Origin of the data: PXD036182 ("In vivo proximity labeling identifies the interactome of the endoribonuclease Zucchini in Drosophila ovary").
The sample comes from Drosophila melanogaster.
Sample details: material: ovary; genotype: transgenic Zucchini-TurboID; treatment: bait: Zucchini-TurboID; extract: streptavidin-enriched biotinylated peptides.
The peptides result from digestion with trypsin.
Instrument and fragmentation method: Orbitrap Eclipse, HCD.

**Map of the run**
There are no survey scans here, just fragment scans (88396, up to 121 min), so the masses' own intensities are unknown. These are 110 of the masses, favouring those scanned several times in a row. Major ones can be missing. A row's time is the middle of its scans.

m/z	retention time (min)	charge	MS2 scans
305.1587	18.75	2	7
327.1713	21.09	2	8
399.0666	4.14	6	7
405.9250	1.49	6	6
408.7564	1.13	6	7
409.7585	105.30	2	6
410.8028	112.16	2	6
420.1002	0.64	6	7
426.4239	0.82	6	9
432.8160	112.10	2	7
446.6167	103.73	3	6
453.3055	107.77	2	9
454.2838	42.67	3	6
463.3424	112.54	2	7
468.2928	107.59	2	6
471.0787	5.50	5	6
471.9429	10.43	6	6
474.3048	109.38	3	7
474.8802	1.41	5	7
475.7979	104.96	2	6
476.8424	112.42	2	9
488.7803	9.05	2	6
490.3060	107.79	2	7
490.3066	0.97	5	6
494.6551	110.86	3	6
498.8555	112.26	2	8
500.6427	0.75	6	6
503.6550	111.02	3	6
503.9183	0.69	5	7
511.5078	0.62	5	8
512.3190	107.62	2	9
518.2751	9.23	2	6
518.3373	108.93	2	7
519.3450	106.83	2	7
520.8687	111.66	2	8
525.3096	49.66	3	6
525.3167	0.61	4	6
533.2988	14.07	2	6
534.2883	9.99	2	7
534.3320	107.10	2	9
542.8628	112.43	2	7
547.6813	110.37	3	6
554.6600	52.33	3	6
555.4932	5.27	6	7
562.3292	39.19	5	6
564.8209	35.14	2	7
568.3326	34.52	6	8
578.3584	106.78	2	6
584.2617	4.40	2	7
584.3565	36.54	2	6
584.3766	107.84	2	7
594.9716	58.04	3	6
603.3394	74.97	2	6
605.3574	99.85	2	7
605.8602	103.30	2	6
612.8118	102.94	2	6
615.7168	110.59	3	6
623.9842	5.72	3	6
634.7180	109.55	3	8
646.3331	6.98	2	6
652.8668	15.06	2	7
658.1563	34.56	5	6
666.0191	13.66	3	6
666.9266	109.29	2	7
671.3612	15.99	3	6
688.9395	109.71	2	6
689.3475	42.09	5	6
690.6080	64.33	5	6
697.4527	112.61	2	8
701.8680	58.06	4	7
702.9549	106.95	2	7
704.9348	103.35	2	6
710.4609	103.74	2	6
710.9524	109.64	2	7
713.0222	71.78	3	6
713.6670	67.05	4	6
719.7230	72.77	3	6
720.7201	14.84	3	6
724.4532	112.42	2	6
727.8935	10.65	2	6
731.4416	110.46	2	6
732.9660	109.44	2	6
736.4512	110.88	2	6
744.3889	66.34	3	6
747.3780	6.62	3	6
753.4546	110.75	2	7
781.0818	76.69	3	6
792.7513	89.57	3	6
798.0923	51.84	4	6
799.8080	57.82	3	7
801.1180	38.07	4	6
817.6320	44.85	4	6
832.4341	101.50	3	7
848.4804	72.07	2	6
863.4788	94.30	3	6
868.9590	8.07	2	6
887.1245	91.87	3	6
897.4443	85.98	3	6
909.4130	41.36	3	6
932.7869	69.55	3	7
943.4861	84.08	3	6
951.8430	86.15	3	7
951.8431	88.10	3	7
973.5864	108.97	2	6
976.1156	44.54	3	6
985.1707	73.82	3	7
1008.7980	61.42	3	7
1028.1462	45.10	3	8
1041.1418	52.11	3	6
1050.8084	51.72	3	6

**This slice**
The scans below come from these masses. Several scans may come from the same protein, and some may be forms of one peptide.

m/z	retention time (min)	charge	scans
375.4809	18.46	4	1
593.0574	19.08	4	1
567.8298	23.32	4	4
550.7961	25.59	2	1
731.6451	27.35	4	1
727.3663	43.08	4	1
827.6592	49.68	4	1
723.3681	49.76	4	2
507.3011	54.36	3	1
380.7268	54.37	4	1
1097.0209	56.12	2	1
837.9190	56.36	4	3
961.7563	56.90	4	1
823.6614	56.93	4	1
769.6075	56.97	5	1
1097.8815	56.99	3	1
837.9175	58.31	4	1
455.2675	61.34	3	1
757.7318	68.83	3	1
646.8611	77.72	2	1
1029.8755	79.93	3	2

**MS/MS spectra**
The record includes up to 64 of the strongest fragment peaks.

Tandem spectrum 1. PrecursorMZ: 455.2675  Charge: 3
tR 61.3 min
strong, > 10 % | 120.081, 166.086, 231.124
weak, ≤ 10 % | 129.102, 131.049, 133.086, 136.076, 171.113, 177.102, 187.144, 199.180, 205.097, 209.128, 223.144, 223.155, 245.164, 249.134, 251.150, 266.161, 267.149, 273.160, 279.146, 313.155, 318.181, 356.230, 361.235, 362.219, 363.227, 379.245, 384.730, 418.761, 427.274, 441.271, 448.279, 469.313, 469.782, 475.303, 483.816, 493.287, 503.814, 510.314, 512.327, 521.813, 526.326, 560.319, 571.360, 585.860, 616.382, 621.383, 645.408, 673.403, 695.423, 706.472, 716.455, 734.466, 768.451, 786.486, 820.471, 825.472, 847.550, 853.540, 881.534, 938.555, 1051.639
Fragment assignments:
120.081	immonium F
166.086	y1
171.113	internal LG
177.102	internal GF-CO
205.097	internal GF
223.155	internal HL-CO
249.134	b2-NH3
251.150	internal HL
266.161	b2
313.155	y2
318.181	internal LGF
356.230	internal LGGK
361.235	b3-H2O
362.219	b3-NH3
379.245	b3
493.287	b5
526.326	b10++
621.383	b6
706.472	a7
716.455	b7-H2O
734.466	b7
847.550	b8
1051.639	b10
Suggested sequence: KHLGGKILGFFF
Match confidence: 0.99
Not ruled out: none found

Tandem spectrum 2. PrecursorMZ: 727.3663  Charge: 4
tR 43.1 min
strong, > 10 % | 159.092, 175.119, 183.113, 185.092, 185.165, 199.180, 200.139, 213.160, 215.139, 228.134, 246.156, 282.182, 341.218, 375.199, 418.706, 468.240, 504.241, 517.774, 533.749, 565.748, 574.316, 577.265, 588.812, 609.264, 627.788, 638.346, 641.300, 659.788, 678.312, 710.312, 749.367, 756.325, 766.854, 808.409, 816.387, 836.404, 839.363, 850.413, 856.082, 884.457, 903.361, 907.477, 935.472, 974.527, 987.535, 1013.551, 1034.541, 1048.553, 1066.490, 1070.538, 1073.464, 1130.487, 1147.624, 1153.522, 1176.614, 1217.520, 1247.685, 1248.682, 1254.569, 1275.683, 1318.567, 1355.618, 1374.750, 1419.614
Fragment assignments:
175.119	y1
185.092	internal PS
185.165	internal VL-CO
200.139	a2
213.160	internal VL
215.139	internal LT
228.134	b2
246.156	y2
341.218	b3
375.199	y3
504.241	y4
533.749	y10-CH4SO++
565.748	y10++
577.265	y11-CH4SO++
588.812	b10++
609.264	y11++
627.788	y12-CH4SO++
638.346	b11++
641.300	y5
659.788	y12++
678.312	y13-CH4SO++
710.312	y13++
756.325	y6
766.854	y14++
816.387	y15++
839.363	y7-CH4SO
856.082	y23+++
903.361	y7
1013.551	b9
1066.490	y10-CH4SO
1073.464	y9
1130.487	y10
1153.522	y11-CH4SO
1176.614	b10
1217.520	y11
1247.685	a11
1248.682	a11 isotope
1254.569	y12-CH4SO
1275.683	b11
1318.567	y12
1355.618	y13-CH4SO
1374.750	b12
1419.614	y13
Suggested sequence: NLLPSRQFGYVVLTTSGGIM[Oxidation]DHEEAR
Match confidence: 0.99
Not ruled out: none found

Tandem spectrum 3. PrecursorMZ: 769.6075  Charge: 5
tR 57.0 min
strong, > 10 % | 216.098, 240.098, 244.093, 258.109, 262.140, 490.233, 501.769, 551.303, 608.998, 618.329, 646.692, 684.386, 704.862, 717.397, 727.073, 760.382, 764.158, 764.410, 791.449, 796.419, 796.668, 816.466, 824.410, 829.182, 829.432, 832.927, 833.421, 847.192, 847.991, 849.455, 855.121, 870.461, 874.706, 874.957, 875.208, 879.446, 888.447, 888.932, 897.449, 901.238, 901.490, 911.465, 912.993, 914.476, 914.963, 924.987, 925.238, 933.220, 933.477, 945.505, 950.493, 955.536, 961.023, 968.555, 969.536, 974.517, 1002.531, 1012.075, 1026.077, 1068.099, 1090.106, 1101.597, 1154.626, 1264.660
Fragment assignments:
216.098	a2
240.098	internal QE-H2O
244.093	b2
258.109	internal QE
262.140	y2
490.233	y4
501.769	y9++
551.303	y10++
608.998	b15+++
618.329	y5
646.692	b16+++
684.386	b17+++
704.862	y13++
717.397	y6
727.073	b18+++
760.382	y14-NH3++
816.466	y7
824.410	y15-H2O++
833.421	y15++
888.932	y16-NH3++
897.449	y16++
912.993	b15++
945.505	y8
961.023	b16-NH3++
969.536	b16++
1002.531	y9
1026.077	b17++
1090.106	b18++
1101.597	y10
1154.626	b19++
1264.660	y11
Suggested sequence: NELNAKVRMLREELQLLQEQGSYVGEVVKPMDK
Match confidence: 0.99
Not ruled out: none found

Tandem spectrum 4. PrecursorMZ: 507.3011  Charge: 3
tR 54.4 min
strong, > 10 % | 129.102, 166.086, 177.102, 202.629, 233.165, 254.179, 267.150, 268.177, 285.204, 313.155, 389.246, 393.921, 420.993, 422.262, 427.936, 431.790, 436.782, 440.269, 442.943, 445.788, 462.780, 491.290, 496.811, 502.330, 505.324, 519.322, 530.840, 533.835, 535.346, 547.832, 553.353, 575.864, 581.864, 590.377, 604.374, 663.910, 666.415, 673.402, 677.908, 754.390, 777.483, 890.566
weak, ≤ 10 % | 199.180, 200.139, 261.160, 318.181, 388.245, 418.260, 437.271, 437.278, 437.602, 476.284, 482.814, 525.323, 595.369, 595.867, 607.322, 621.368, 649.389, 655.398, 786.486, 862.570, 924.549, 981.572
Compared with scan 1, this peptide measures about 156.10 Da heavier. The peaks in common include that scan's y1 and y2. Shifted by that mass: that scan's b2 to 422.262 (b3 here), b3 to 535.346 (b4 here), b5 to 649.389 (b6 here), b6 to 777.483 (b7 here), b7 to 890.566 (b8 here).
Fragment assignments:
166.086	y1
202.629	b3-H2O++
268.177	b4++
285.204	b2
313.155	y2
318.181	internal LGF
389.246	b7++
422.262	b3
436.782	b8-H2O++
437.278	b8-NH3++
445.788	b8++
502.330	b9++
530.840	b10++
535.346	b4
595.369	b11-H2O++
595.867	b11-H2O++ isotope
604.374	b11++
649.389	b6
677.908	b12++
777.483	b7
862.570	a8
890.566	b8
Suggested sequence: RKHLGGKILGFFF
Match confidence: 0.99
Not ruled out: none found

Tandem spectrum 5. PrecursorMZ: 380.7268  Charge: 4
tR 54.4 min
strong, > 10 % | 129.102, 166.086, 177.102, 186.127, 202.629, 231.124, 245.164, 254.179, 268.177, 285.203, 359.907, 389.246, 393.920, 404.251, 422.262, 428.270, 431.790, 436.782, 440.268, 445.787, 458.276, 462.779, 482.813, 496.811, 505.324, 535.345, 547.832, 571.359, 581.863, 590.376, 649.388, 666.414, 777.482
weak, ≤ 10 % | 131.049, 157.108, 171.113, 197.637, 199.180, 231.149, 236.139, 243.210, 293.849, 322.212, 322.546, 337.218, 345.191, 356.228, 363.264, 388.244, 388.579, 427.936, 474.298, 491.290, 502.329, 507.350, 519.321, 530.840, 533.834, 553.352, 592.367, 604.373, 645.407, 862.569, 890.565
The same neutral mass as scan 4, in a different charge state and at about the same time. The peaks in common include scan 4's b7, b7++, b8, b8++, b9++, b10++, b11++ and y1.
Fragment assignments:
166.086	y1
202.629	b3-H2O++
268.177	b4++
285.203	b2
356.228	internal LGGK
389.246	b7++
404.251	b3-H2O
422.262	b3
436.782	b8-H2O++
445.787	b8++
502.329	b9++
507.350	a4
530.840	b10++
535.345	b4
592.367	b5
604.373	b11++
649.388	b6
777.482	b7
862.569	a8
890.565	b8
Suggested sequence: RKHLGGKILGFFF
Match confidence: 0.99
Not ruled out: none found

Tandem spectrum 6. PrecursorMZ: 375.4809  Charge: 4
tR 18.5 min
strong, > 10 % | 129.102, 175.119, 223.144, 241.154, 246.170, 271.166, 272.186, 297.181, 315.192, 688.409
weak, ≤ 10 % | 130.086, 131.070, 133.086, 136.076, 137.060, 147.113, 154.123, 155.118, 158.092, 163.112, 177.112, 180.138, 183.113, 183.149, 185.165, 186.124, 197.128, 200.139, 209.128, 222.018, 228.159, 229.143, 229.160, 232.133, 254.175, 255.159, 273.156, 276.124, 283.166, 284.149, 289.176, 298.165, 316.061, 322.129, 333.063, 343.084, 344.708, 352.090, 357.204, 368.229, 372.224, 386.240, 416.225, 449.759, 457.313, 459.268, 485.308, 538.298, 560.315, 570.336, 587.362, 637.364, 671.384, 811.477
Fragment assignments:
129.102	y1-H2O
130.086	y1-NH3
147.113	y1
273.156	b3
344.708	y6++
368.229	b4-H2O
386.240	b4
449.759	y8-NH3++
457.313	a5
485.308	b5
570.336	y5-NH3
587.362	y5
671.384	y6-NH3
688.409	y6
Suggested sequence: SGKIVVNLTGRLNK
Match confidence: 0.90
Not ruled out: none found

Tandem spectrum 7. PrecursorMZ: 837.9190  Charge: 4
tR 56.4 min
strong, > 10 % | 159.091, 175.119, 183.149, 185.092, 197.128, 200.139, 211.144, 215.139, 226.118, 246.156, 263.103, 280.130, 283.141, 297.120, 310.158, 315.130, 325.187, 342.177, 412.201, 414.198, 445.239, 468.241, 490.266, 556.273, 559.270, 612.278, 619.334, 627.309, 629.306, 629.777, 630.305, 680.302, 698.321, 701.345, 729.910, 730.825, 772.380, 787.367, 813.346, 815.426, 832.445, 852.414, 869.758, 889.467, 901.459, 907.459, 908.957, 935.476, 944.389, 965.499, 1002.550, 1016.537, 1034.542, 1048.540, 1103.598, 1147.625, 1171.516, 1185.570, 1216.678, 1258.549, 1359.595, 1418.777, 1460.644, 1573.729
Fragment assignments:
159.091	immonium W
175.119	y1
246.156	y2
342.177	internal NNL
612.278	b5-NH3
629.306	b5
629.777	y11++
680.302	y12++
698.321	y5
730.825	y13++
787.367	y14++
813.346	y6
869.758	y23+++
907.459	y24+++
944.389	y7
1171.516	y10
1258.549	y11
1359.595	y12
1460.644	y13
1573.729	y14
Suggested sequence: WTNNLLPSRQFGYVVLTTSGGIMDH[Carbamidomethyl]EEAR
Match confidence: 0.30
Not ruled out: none of these, probability 0.70

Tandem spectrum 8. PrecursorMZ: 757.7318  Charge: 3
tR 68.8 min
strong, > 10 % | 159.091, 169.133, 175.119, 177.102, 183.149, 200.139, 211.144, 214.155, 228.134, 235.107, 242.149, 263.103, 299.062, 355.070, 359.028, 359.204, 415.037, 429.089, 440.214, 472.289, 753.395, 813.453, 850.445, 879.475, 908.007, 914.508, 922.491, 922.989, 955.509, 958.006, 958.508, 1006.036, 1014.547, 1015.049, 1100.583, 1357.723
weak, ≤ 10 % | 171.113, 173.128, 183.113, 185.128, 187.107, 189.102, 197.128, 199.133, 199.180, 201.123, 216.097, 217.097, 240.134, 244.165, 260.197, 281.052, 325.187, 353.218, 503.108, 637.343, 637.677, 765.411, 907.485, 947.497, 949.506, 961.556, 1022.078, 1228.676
Fragment assignments:
159.091	immonium W
175.119	y1
228.134	y4-NH3++
235.107	a2
263.103	b2
325.187	internal PIN
359.204	y3
440.214	internal PIND
472.289	y4
637.343	y16+++
637.677	y16+++ isotope
813.453	y7
850.445	y14++
914.508	y8
955.509	y16++
1100.583	y9
1228.676	y10
1357.723	y11
Suggested sequence: FDVPINDIEKWTNNLLPSR
Match confidence: 0.99
Not ruled out: none found

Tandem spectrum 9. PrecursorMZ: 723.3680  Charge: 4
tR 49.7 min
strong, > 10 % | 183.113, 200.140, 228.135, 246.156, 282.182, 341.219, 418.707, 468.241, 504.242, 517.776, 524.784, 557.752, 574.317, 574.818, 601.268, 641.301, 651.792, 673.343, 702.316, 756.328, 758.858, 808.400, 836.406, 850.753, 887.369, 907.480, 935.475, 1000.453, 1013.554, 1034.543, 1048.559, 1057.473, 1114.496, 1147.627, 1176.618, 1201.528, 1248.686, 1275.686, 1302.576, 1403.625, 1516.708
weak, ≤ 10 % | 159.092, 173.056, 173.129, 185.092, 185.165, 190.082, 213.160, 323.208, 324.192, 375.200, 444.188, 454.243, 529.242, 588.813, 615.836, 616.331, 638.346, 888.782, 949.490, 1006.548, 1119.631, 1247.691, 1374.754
Compared with scan 2, this peptide measures about 15.99 Da lighter. Shared peaks include scan 2's b11, b11++, b12, y2, y3, y4, y5 and y6. Moved by the same mass, divided by the ion's charge: scan 2's y7 to 887.369, y9 to 1057.473, y10 to 1114.496, y10++ to 557.752, y11 to 1201.528.
Fragment assignments:
185.092	internal PS
185.165	internal VL-CO
200.140	a2
213.160	internal VL
228.135	b2
246.156	y2
323.208	b3-H2O
324.192	b3-NH3
341.219	b3
375.200	y3
444.188	y7++
504.242	y4
529.242	y9++
557.752	y10++
588.813	b10++
601.268	y11++
638.346	b11++
641.301	y5
651.792	y12++
673.343	internal PSRQFG
702.316	y13++
756.328	y6
758.858	y14++
850.753	y23+++
887.369	y7
1000.453	y8
1013.554	b9
1057.473	y9
1114.496	y10
1176.618	b10
1201.528	y11
1247.691	a11
1248.686	a11 isotope
1275.686	b11
1302.576	y12
1374.754	b12
1403.625	y13
1516.708	y14
Suggested sequence: NLLPSRQFGYVVLTTSGGIMDHEEAR
Match confidence: 0.99
Not ruled out: none found

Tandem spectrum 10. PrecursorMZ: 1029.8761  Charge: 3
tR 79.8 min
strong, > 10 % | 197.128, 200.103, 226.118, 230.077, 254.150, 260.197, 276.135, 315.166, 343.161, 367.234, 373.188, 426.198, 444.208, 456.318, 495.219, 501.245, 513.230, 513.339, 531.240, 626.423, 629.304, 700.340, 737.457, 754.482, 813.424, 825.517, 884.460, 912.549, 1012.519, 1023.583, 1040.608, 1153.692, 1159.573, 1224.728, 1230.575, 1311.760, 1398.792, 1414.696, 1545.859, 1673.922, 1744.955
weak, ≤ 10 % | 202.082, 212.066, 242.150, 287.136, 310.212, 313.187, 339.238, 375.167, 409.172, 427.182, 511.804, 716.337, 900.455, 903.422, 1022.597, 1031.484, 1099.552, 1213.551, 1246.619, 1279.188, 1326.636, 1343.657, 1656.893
Fragment assignments:
197.128	internal PV
200.103	internal QA
202.082	a2
212.066	b2-H2O
226.118	internal PQ
230.077	b2
242.150	internal LQ
254.150	internal GPV
260.197	y2
276.135	internal QF
287.136	internal QSA
310.212	internal PVI
313.187	internal QAL
315.166	a3
343.161	b3
367.234	internal LGPV
373.188	internal PQF
426.198	b4-H2O
427.182	b4-NH3
444.208	b4
456.318	y4
501.245	internal PQFQ
511.804	y10-H2O++
513.230	b5-H2O
513.339	y5
531.240	b5
626.423	y6
629.304	internal PQFQQ
700.340	internal PQFQQA
737.457	y7-NH3
754.482	y7
825.517	y8
903.422	b8
912.549	y9
1022.597	y10-H2O
1023.583	y10-NH3
1031.484	b9
1040.608	y10
1153.692	y11
1213.551	b11-NH3
1224.728	y12
1230.575	b11
1279.188	y24++
1311.760	y13
1326.636	b12-NH3
1343.657	b12
1398.792	y14
1414.696	b13
1545.859	y15
1656.893	y16-NH3
1673.922	y16
1744.955	y17
Suggested sequence: DNITSPQFQQALAQFSSALQSAQLGPVIK
Match confidence: 0.99
Not ruled out: none found

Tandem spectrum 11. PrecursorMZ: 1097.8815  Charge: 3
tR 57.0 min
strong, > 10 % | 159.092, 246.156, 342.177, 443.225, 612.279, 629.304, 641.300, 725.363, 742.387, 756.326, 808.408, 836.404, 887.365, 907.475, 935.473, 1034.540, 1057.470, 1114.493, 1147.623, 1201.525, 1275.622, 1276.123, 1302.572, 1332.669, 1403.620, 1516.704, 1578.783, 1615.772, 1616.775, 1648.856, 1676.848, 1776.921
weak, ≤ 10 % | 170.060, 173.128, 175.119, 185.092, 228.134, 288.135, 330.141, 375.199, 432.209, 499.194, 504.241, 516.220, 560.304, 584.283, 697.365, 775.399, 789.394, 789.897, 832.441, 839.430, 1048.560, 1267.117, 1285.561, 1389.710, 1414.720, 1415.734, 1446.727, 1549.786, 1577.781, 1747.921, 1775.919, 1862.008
Compared with scan 9, this peptide measures about 401.18 Da heavier. The peaks in common include scan 9's y6, y7, y9, y10, y11, y12, y13 and y14. Shifted by that mass, divided by the ion's charge: that scan's b2 to 629.304 (b5 here), b3 to 742.387 (b6 here), b9 to 1414.720 (b12 here), b10 to 1577.781 (b13 here), b10++ to 789.394 (b13++ here).
Fragment assignments:
159.092	immonium W
175.119	y1
185.092	internal PS
228.134	internal NL
246.156	y2
288.135	b2
330.141	internal TNN
342.177	internal NNL
375.199	y3
443.225	internal TNNL
499.194	b4-NH3
504.241	y4
516.220	b4
612.279	b5-NH3
629.304	b5
641.300	y5
725.363	b6-NH3
742.387	b6
756.326	y6
789.394	b13++
789.897	b13++ isotope
887.365	y7
1057.470	y9
1114.493	y10
1201.525	y11
1267.117	y23-NH3++
1275.622	y23++
1276.123	y23++ isotope
1302.572	y12
1403.620	y13
1414.720	b12
1415.734	b12 isotope
1516.704	y14
1549.786	a13
1577.781	b13
1578.783	b13 isotope
1615.772	y15
1616.775	y15 isotope
1648.856	a14
1676.848	b14
1747.921	a15
1775.919	b15
1776.921	b15 isotope
Suggested sequence: WTNNLLPSRQFGYVVLTTSGGIMDHEEAR
Match confidence: 0.99
Not ruled out: none found

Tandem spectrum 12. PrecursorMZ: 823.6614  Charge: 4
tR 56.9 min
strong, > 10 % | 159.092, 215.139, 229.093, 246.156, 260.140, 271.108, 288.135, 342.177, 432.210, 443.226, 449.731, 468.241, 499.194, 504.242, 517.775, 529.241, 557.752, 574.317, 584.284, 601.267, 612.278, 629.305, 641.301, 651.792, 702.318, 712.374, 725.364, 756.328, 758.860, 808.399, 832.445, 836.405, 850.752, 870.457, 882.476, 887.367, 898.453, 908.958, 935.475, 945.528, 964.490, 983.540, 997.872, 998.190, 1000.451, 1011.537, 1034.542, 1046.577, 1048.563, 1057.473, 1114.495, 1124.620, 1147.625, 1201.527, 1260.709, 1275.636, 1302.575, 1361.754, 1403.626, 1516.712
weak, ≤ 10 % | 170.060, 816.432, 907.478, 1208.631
Same neutral mass as scan 11, at another charge and at about the same time. Shared peaks include scan 11's y7, y9, y10, y11, y12, y13, y14 and y23++.
Fragment assignments:
159.092	immonium W
215.139	internal LT
229.093	internal NN
246.156	y2
260.140	a2
288.135	b2
342.177	internal NNL
443.226	internal TNNL
499.194	b4-NH3
504.242	y4
529.241	y9++
557.752	y10++
601.267	y11++
612.278	b5-NH3
629.305	b5
641.301	y5
651.792	y12++
702.318	y13++
725.364	b6-NH3
756.328	y6
758.860	y14++
808.399	y15++
850.752	y23+++
887.367	y7
1000.451	y8
1057.473	y9
1114.495	y10
1201.527	y11
1275.636	y23++
1302.575	y12
1403.626	y13
1516.712	y14
Suggested sequence: WTNNLLPSRQFGYVVLTTSGGIMDHEEAR
Match confidence: 0.99
Not ruled out: none found
Probable co-eluting peptide: GDKPTTIVREFTDNELITTLTIGNVKC[Carbamidomethyl]VR, 4+, precursor 823.44. Ions: y7 832.445, y8 945.528, y9 1046.577, y11 1260.709, y12 1361.754

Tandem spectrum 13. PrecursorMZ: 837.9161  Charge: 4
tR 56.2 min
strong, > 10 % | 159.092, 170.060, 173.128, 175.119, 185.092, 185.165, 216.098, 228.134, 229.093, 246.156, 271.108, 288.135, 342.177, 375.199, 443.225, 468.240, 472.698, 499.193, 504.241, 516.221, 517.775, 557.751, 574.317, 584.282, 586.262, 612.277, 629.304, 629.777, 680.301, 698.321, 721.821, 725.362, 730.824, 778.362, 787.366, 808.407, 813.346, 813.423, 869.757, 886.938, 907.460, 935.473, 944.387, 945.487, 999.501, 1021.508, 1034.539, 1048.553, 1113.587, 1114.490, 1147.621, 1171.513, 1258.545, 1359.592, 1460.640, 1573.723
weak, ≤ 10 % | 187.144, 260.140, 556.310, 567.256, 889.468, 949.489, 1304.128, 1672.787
Relative to scan 11, the neutral mass is about 57.01 Da heavier. Recurring here: scan 11's b2, b4, b5, y1, y2, y3 and y4. Shifted by that mass: scan 11's y5 to 698.321, y6 to 813.346, y7 to 944.387, y9 to 1114.490, y10 to 1171.513.
Fragment assignments:
159.092	immonium W
175.119	y1
185.092	internal PS
216.098	internal TN
228.134	internal NL
229.093	internal NN
246.156	y2
260.140	a2
288.135	b2
342.177	internal NNL
375.199	y3
443.225	internal TNNL
472.698	y7++
499.193	b4-NH3
504.241	y4
516.221	b4
557.751	y9++
586.262	y10++
612.277	b5-NH3
629.304	b5
629.777	y11++
680.301	y12++
698.321	y5
721.821	y13-H2O++
725.362	b6-NH3
730.824	y13++
778.362	y14-H2O++
787.366	y14++
813.346	y6
869.757	y23+++
907.460	y24+++
944.387	y7
1114.490	y9
1171.513	y10
1258.545	y11
1304.128	y23++
1359.592	y12
1460.640	y13
1573.723	y14
1672.787	y15
Suggested sequence: WTNNLLPSRQFGYVVLTTSGGIMDH[Carbamidomethyl]EEAR
Match confidence: 0.90
Not ruled out: none found

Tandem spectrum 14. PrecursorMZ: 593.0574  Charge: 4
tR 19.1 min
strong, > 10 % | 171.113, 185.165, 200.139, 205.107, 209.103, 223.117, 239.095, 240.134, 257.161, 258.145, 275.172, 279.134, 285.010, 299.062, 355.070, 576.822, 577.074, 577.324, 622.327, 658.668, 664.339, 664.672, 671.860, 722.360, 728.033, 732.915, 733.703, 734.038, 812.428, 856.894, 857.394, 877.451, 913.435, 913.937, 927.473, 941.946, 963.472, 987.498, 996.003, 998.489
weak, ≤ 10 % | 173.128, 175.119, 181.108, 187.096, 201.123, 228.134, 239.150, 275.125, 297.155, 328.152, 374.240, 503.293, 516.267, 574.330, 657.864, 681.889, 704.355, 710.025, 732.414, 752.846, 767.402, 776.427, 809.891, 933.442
Fragment assignments:
171.113	b2
257.161	y2-H2O
258.145	y2-NH3
275.172	y2
374.240	y3
516.267	b5
664.339	y17+++
664.672	y17+++ isotope
681.889	y12++
710.025	y18+++
732.414	y13++
732.915	y13++ isotope
733.703	y19+++
734.038	y19+++ isotope
812.428	y14++
927.473	y16++
941.946	b17++
987.498	y17-NH3++
996.003	y17++
998.489	b18++
Suggested sequence: AVAHHTEC[Carbamidomethyl]TFIRVSGSELVQK
Match confidence: 0.99
Not ruled out: none found

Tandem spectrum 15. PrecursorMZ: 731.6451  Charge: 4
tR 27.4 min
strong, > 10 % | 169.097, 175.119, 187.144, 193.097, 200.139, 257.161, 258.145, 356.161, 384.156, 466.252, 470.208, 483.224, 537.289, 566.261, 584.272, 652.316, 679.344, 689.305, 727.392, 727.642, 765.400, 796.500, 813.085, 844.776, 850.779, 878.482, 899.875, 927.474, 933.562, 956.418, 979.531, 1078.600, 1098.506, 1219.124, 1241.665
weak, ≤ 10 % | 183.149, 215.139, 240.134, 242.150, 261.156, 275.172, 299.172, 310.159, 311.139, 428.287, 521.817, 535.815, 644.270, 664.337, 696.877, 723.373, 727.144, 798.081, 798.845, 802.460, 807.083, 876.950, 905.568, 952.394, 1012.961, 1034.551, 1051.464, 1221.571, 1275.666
Relative to scan 14, the neutral mass is about 554.35 Da heavier. Shared peaks include that scan's y2, y16++ and y17+++. Shifted by that mass, divided by the ion's charge: that scan's b17++ to 1219.124 (b22++ here), b18++ to 1275.666 (b23++ here).
Fragment assignments:
187.144	a2
215.139	b2
257.161	y2-H2O
258.145	y2-NH3
275.172	y2
535.815	b10++
664.337	y17+++
727.144	precursor-H2O++++
727.392	precursor-NH3++++
727.642	precursor-NH3++++ isotope
796.500	b8
813.085	b22+++
850.779	b23+++
876.950	y15++
905.568	a9
927.474	y16++
933.562	b9
1219.124	b22++
1275.666	b23++
Suggested sequence: TLLARAVAHHTEC[Carbamidomethyl]TFIRVSGSELVQK
Match confidence: 0.90
Not ruled out: none found

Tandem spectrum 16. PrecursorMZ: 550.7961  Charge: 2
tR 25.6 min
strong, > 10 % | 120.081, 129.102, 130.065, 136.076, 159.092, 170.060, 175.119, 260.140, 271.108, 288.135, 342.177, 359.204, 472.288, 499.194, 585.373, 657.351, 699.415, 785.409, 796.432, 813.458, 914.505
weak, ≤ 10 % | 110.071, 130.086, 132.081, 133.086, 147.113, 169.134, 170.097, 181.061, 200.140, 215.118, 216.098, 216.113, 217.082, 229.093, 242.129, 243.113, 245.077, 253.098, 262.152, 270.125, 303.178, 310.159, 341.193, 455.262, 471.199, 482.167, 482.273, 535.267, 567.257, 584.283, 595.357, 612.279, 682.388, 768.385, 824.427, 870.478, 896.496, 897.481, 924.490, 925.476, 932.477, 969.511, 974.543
Against scan 8, this peptide measures about 1170.60 Da lighter. Shared peaks include scan 8's y1, y3, y4, y7 and y8.
Fragment assignments:
159.092	immonium W
175.119	y1
216.098	internal TN
229.093	internal NN
260.140	a2
262.152	y2
270.125	b2-H2O
288.135	b2
341.193	y3-H2O
342.177	y3-NH3
359.204	y3
455.262	y4-NH3
472.288	y4
499.194	b4-NH3
585.373	y5
612.279	b5-NH3
682.388	y6-NH3
699.415	y6
796.432	y7-NH3
813.458	y7
896.496	y8-H2O
897.481	y8-NH3
914.505	y8
Suggested sequence: WTNNLLPSR
Match confidence: 0.99
Not ruled out: none found

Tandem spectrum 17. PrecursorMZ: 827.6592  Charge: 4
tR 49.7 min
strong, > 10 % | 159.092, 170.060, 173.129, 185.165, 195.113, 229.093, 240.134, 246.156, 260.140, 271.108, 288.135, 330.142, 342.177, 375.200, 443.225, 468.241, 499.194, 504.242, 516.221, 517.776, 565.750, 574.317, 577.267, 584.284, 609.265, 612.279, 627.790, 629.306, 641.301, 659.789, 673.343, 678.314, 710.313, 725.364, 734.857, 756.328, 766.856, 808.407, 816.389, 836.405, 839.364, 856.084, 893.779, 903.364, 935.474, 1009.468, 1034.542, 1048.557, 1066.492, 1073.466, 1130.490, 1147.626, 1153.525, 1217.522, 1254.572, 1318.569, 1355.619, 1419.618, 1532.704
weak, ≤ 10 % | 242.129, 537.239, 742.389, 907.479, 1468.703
Against scan 11, this peptide measures about 15.99 Da heavier. Shared peaks include scan 11's b4, b5, b6, y2, y3, y4, y5 and y6. Moved by the same mass: that scan's y7 to 903.364, y9 to 1073.466, y10 to 1130.490, y11 to 1217.522, y12 to 1318.569.
Fragment assignments:
159.092	immonium W
229.093	internal NN
246.156	y2
260.140	a2
288.135	b2
330.142	internal TNN
342.177	internal NNL
375.200	y3
443.225	internal TNNL
499.194	b4-NH3
504.242	y4
516.221	b4
537.239	y9++
565.750	y10++
577.267	y11-CH4SO++
609.265	y11++
612.279	b5-NH3
627.790	y12-CH4SO++
629.306	b5
641.301	y5
659.789	y12++
673.343	internal PSRQFG
678.314	y13-CH4SO++
710.313	y13++
725.364	b6-NH3
734.857	y14-CH4SO++
742.389	b6
756.328	y6
766.856	y14++
816.389	y15++
839.364	y7-CH4SO
856.084	y23+++
893.779	y24+++
903.364	y7
935.474	b25+++
1009.468	y9-CH4SO
1066.492	y10-CH4SO
1073.466	y9
1130.490	y10
1153.525	y11-CH4SO
1217.522	y11
1254.572	y12-CH4SO
1318.569	y12
1355.619	y13-CH4SO
1419.618	y13
1468.703	y14-CH4SO
1532.704	y14
Suggested sequence: WTNNLLPSRQFGYVVLTTSGGIM[Oxidation]DHEEAR
Match confidence: 0.99
Not ruled out: none found

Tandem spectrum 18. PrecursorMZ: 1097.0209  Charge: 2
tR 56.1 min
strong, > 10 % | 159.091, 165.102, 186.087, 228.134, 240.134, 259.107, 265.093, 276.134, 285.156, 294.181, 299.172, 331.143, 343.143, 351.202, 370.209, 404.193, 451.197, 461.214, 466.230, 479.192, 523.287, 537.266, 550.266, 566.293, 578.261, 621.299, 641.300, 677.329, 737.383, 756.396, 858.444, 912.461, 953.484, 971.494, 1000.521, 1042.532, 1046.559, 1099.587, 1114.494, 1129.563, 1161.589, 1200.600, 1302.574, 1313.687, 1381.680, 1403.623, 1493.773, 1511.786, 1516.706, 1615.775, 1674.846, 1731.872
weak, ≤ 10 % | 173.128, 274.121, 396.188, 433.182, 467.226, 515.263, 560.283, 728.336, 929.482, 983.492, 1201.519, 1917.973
Compared with scan 9, this peptide measures about 697.42 Da lighter. Shared peaks include that scan's y5, y10, y11, y12, y13 and y14. Shifted by that mass: scan 9's b10 to 479.192 (b4 here), b11 to 578.261 (b5 here), b12 to 677.329 (b6 here).
Fragment assignments:
228.134	internal GGI
259.107	b2
451.197	a4
467.226	internal FGYV
479.192	b4
550.266	a5
578.261	b5
641.300	y5
677.329	b6
1114.494	y10
1201.519	y11
1302.574	y12
1403.623	y13
1516.706	y14
1615.775	y15
Suggested sequence: [Gln->pyro-Glu]-QFGYVVLTTSGGIMDHEEAR
Match confidence: 0.90
Not ruled out: none found

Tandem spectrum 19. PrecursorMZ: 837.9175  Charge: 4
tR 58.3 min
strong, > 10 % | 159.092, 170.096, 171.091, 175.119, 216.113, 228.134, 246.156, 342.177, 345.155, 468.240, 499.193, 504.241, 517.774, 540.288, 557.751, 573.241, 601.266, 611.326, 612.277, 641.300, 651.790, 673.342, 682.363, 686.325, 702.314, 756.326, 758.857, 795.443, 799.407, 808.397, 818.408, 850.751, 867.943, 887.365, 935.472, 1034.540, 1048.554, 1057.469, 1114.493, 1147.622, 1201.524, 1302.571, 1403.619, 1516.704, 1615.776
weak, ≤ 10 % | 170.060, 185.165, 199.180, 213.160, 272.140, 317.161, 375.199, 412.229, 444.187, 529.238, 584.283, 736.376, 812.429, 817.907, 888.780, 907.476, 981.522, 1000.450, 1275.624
Same precursor as scan 13, but 2 min later. A modification may sit on another residue here, which would move the fragments between the two sites. The peaks in common include scan 13's y1, y2, y3 and y4.
Fragment assignments:
159.092	immonium W
175.119	y1
185.165	internal VL-CO
213.160	internal VL
216.113	a1
228.134	internal NL
246.156	y2
317.161	a2
342.177	internal NNL
345.155	b2
375.199	y3
444.187	y7++
504.241	y4
529.238	y9++
557.751	y10++
573.241	b4
601.266	y11++
641.300	y5
651.790	y12++
673.342	internal PSRQFG
686.325	b5
702.314	y13++
736.376	b12++
756.326	y6
758.857	y14++
799.407	b6
808.397	y15++
817.907	b13++
818.408	b13++ isotope
850.751	y23+++
887.365	y7
1000.450	y8
1057.469	y9
1114.493	y10
1201.524	y11
1275.624	y23++
1302.571	y12
1403.619	y13
1516.704	y14
1615.776	y15
Suggested sequence: [Carbamidomethyl]-WTNNLLPSRQFGYVVLTTSGGIMDHEEAR
Match confidence: 0.75
Not ruled out: none of these, probability 0.25

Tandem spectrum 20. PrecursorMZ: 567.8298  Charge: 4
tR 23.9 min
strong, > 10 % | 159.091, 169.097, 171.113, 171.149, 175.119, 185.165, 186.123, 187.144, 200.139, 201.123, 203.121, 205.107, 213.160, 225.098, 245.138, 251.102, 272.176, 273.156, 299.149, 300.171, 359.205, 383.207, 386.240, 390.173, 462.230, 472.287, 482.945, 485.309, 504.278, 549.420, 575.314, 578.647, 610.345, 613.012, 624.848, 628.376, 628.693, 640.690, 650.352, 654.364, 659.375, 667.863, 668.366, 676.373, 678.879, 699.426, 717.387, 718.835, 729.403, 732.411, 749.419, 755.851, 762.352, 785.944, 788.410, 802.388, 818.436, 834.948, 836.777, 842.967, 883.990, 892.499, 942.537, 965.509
Compared with scan 6, the neutral mass is about 769.40 Da heavier. Recurring here: that scan's b3, b4 and b5. Moved by the same mass, divided by the ion's charge: that scan's y6++ to 729.403 (y13++ here).
Fragment assignments:
175.119	y1
272.176	y2
273.156	b3
359.205	y3
386.240	b4
472.287	y4
485.309	b5
628.376	y6
678.879	y12++
729.403	y13++
785.944	y14++
788.410	y7
842.967	y15++
883.990	y16-NH3++
892.499	y16++
Suggested sequence: SGKIVVNLTGRLNKC[Carbamidomethyl]GVISPR
Match confidence: 0.99
Not ruled out: none found

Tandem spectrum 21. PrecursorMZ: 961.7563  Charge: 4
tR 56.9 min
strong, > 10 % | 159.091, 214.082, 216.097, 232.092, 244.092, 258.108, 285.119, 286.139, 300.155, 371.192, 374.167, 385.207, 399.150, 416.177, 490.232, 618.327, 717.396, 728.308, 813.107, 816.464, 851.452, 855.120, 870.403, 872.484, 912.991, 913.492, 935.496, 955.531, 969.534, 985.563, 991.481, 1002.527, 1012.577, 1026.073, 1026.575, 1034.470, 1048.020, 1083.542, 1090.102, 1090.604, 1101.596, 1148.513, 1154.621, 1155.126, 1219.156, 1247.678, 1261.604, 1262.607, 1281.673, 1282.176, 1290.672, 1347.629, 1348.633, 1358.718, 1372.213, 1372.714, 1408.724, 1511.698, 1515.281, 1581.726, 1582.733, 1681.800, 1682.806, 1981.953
The same neutral mass as scan 3, at another charge and at about the same time. Shared peaks include that scan's b18++, b19++, y4, y5, y6, y7, y9 and y10.
Fragment assignments:
216.097	a2
244.092	b2
286.139	internal VGE
371.192	internal ELQ
385.207	internal VGEV
490.232	y4
618.327	y5
717.396	y6
816.464	y7
912.991	b15++
913.492	b15++ isotope
969.534	b16++
1002.527	y9
1026.073	b17++
1026.575	b17++ isotope
1090.102	b18++
1090.604	b18++ isotope
1101.596	y10
1154.621	b19++
1155.126	b19++ isotope
1281.673	b22-H2O++
1282.176	b22-NH3++
1290.672	b22++
1372.213	b23++
1372.714	b23++ isotope
1408.724	y13
Suggested sequence: NELNAKVRMLREELQLLQEQGSYVGEVVKPMDK
Match confidence: 0.90
Not ruled out: none found
Probable co-eluting peptide: SGSAADTQAIADIVAYSLNYHENQTNK, 3+, precursor 961.13. Ions: b3 232.092, b5 374.167, y7 870.403, y11 1347.629, y13 1581.726

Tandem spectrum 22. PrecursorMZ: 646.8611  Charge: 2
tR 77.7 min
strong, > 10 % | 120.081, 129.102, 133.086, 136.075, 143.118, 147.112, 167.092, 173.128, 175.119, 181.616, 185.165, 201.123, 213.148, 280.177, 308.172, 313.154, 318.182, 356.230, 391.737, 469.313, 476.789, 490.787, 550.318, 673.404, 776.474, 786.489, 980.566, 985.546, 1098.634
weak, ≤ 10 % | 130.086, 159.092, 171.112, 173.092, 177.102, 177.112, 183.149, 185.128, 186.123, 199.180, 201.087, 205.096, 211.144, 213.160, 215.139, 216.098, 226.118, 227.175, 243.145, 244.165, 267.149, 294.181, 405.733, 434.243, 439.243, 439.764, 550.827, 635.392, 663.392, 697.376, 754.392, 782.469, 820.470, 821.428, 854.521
Relative to scan 1, the neutral mass is about 71.07 Da lighter. The peaks in common include that scan's y2. Moved by the same mass, divided by the ion's charge: that scan's b3 to 308.172 (b2 here), b7 to 663.392 (b6 here), b8 to 776.474 (b7 here), b10 to 980.566 (b9 here), b10++ to 490.787 (b9++ here).
Fragment assignments:
120.081	immonium F
143.118	internal LG-CO
167.092	a1
171.112	internal LG
177.102	internal GF-CO
186.123	internal GK
199.180	internal IL-CO
205.096	internal GF
227.175	internal IL
243.145	internal GGK
280.177	a2
308.172	b2
313.154	y2
318.182	internal LGF
356.230	internal LGGK
490.787	b9++
663.392	b6
776.474	b7
980.566	b9
985.546	y9
1098.634	y10
Suggested sequence: H[Carbamidomethyl]LGGKILGFFF
Match confidence: 0.50
Not ruled out: [Carbamidomethyl]-HLGGKILGFFF, probability 0.40
These differ only in where the modification sits.

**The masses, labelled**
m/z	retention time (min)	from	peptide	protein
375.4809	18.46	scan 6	SGKIVVNLTGRLNK	RpS15Aa
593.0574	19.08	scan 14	AVAHHTEC[Carbamidomethyl]TFIRVSGSELVQK	Rpt6
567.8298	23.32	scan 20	SGKIVVNLTGRLNKC[Carbamidomethyl]GVISPR	RpS15Aa
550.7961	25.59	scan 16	WTNNLLPSR	RpS15Aa (or a close relative)
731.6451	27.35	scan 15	TLLARAVAHHTEC[Carbamidomethyl]TFIRVSGSELVQK	Rpt6
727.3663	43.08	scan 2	NLLPSRQFGYVVLTTSGGIM[Oxidation]DHEEAR	RpS15Aa (or a close relative)
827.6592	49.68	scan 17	WTNNLLPSRQFGYVVLTTSGGIM[Oxidation]DHEEAR	RpS15Aa (or a close relative)
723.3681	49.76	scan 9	NLLPSRQFGYVVLTTSGGIMDHEEAR	RpS15Aa (or a close relative)
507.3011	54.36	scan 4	RKHLGGKILGFFF	RpS15Aa (or a close relative)
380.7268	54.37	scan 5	RKHLGGKILGFFF	RpS15Aa (or a close relative)
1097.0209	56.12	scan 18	[Gln->pyro-Glu]-QFGYVVLTTSGGIMDHEEAR	RpS15Aa (or a close relative)
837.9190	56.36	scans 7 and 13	WTNNLLPSRQFGYVVLTTSGGIMDH[Carbamidomethyl]EEAR	RpS15Aa (or a close relative)
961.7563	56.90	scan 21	NELNAKVRMLREELQLLQEQGSYVGEVVKPMDK	Rpt6
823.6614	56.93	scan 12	WTNNLLPSRQFGYVVLTTSGGIMDHEEAR	RpS15Aa (or a close relative)
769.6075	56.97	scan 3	NELNAKVRMLREELQLLQEQGSYVGEVVKPMDK	Rpt6
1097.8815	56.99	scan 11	WTNNLLPSRQFGYVVLTTSGGIMDHEEAR	RpS15Aa (or a close relative)
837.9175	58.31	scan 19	[Carbamidomethyl]-WTNNLLPSRQFGYVVLTTSGGIMDHEEAR (uncertain)	RpS15Aa (or a close relative), if the peptide is right
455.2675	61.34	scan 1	KHLGGKILGFFF	RpS15Aa (or a close relative)
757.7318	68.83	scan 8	FDVPINDIEKWTNNLLPSR	RpS15Aa
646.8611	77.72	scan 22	H[Carbamidomethyl]LGGKILGFFF (site uncertain)	RpS15Aa (or a close relative)
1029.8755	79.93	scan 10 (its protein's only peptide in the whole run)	DNITSPQFQQALAQFSSALQSAQLGPVIK	Rpn13 (rests on one peptide)

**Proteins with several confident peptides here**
- Scans 1, 2, 4, 5, 6, 8, 9, 11, 12, 13, 16, 17, 18, 20 and 22: 10 peptides of Small ribosomal subunit protein uS8A (RpS15Aa, P48149). These scans cover residues 58-130 of its 130 residues. 7 of the peptides could also come from a close relative. Scans 7 and 19 may belong here too.
- Scans 3, 14, 15 and 21: 3 peptides of 26S proteasome regulatory subunit 8 (Rpt6, O18413). These scans cover residues 49-81 and 196-221 of its 405 residues.